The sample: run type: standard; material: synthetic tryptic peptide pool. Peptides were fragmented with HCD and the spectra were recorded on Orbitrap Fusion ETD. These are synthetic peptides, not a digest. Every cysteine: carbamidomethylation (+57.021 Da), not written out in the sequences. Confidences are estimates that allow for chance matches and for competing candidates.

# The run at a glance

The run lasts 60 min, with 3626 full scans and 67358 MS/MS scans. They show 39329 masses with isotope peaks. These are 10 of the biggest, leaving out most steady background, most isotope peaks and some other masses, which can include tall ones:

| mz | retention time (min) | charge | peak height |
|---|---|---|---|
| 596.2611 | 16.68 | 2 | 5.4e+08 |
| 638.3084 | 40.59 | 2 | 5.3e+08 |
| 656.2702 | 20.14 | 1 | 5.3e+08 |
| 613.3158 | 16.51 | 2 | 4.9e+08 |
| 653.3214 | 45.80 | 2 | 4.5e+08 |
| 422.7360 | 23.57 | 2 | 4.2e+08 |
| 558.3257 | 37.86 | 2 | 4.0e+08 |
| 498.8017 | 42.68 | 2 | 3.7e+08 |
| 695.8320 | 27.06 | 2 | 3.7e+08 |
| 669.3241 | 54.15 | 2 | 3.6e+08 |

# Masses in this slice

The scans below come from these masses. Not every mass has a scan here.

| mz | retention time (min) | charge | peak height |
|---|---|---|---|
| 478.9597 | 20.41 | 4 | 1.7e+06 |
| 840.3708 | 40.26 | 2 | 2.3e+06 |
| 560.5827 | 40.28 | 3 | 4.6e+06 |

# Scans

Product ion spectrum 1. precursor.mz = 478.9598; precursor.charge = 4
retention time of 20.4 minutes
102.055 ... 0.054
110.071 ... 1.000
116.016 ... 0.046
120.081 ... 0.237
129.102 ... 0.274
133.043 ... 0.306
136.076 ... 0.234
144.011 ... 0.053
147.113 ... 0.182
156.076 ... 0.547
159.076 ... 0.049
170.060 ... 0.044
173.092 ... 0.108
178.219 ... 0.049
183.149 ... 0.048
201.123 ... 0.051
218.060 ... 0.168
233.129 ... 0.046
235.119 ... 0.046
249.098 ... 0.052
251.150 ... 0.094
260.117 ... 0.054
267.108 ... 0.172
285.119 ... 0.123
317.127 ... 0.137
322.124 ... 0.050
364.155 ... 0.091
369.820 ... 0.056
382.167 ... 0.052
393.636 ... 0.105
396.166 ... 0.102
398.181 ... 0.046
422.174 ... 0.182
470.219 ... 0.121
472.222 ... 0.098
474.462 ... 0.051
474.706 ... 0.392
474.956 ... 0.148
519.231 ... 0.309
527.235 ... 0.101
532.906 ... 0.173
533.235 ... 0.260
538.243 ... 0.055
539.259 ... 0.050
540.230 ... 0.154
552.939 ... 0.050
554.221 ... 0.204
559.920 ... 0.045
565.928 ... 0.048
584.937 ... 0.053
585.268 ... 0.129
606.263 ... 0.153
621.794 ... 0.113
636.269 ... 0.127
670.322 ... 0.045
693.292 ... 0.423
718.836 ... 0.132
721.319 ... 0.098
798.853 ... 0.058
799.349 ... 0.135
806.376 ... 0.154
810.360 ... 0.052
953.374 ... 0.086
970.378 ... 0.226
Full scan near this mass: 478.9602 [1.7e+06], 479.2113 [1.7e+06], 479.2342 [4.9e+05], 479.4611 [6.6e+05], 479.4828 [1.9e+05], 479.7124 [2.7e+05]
Match: CGVCGHDLAHLSSPHEH (near certain)
Peak identities: imm E 102.06; imm H 110.07; a1 133.04; y1 156.08; int. LS 201.12; b2 218.06; int. PH 235.12; int. HL 251.15; y4^2 260.12; y2-H2O 267.11; y2 285.12; b3 317.13; int. PHE 364.16; b10^3 369.82; b7^2 393.64; y3 422.17; y8^2 472.22; precursor-H2O^4 474.46; precursor-NH3^4 474.71; precursor-NH3^4 M+1 474.96; y4 519.23; y14^3 532.91; y14^3 M+1 533.24; b10^2 554.22; y15^3 565.93; y16^3 584.94; y5 606.26; y11^2 621.79; y6 693.29; y13^2 718.84; y14^2 798.85; y7 806.38; b9 970.38

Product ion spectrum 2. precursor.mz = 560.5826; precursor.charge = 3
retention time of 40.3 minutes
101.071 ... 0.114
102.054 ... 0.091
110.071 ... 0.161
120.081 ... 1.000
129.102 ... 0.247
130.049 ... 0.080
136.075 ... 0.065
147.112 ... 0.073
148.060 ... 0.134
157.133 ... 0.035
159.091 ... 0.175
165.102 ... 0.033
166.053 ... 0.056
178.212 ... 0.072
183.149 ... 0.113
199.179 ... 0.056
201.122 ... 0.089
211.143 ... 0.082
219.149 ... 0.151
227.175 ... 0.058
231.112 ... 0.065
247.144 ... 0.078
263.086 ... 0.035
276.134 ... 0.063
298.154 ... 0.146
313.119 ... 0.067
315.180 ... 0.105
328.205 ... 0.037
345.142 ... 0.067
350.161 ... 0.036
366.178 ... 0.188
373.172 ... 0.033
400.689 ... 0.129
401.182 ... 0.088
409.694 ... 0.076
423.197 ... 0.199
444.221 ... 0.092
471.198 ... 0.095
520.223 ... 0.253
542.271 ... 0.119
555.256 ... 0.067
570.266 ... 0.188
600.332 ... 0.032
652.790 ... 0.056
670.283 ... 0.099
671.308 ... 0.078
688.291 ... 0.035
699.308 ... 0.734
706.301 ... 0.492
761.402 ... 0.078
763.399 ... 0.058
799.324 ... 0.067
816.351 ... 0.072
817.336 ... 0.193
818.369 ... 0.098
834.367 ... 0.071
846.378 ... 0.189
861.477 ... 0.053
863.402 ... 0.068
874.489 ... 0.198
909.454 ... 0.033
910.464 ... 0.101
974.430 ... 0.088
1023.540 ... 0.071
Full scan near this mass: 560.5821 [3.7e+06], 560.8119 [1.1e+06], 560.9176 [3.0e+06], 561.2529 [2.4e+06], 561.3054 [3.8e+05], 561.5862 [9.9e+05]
Match: DIHGFEFQWKEDE (near certain)
Peak identities: imm Q 101.07; imm E 102.05; imm H 110.07; imm F 120.08; y1-H2O 130.05; y1 148.06; imm W 159.09; a2 201.12; y2 263.09; int. FQ 276.13; int. WK 315.18; y5-NH3^2 345.14; b6^2 350.16; b3 366.18; int. KED 373.17; b4 423.20; int. WKE 444.22; int. HGFE 471.20; y4 520.22; a5 542.27; b5 570.27; a6 671.31; y5-H2O 688.29; b6 699.31; y5 706.30; y6-H2O 816.35; y6-NH3 817.34; a7 818.37; y6 834.37; b7 846.38; b8 974.43

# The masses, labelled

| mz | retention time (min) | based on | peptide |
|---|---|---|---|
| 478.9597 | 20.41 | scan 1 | CGVCGHDLAHLSSPHEH |
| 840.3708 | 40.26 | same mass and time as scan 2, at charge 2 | DIHGFEFQWKEDE |
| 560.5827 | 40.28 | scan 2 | DIHGFEFQWKEDE |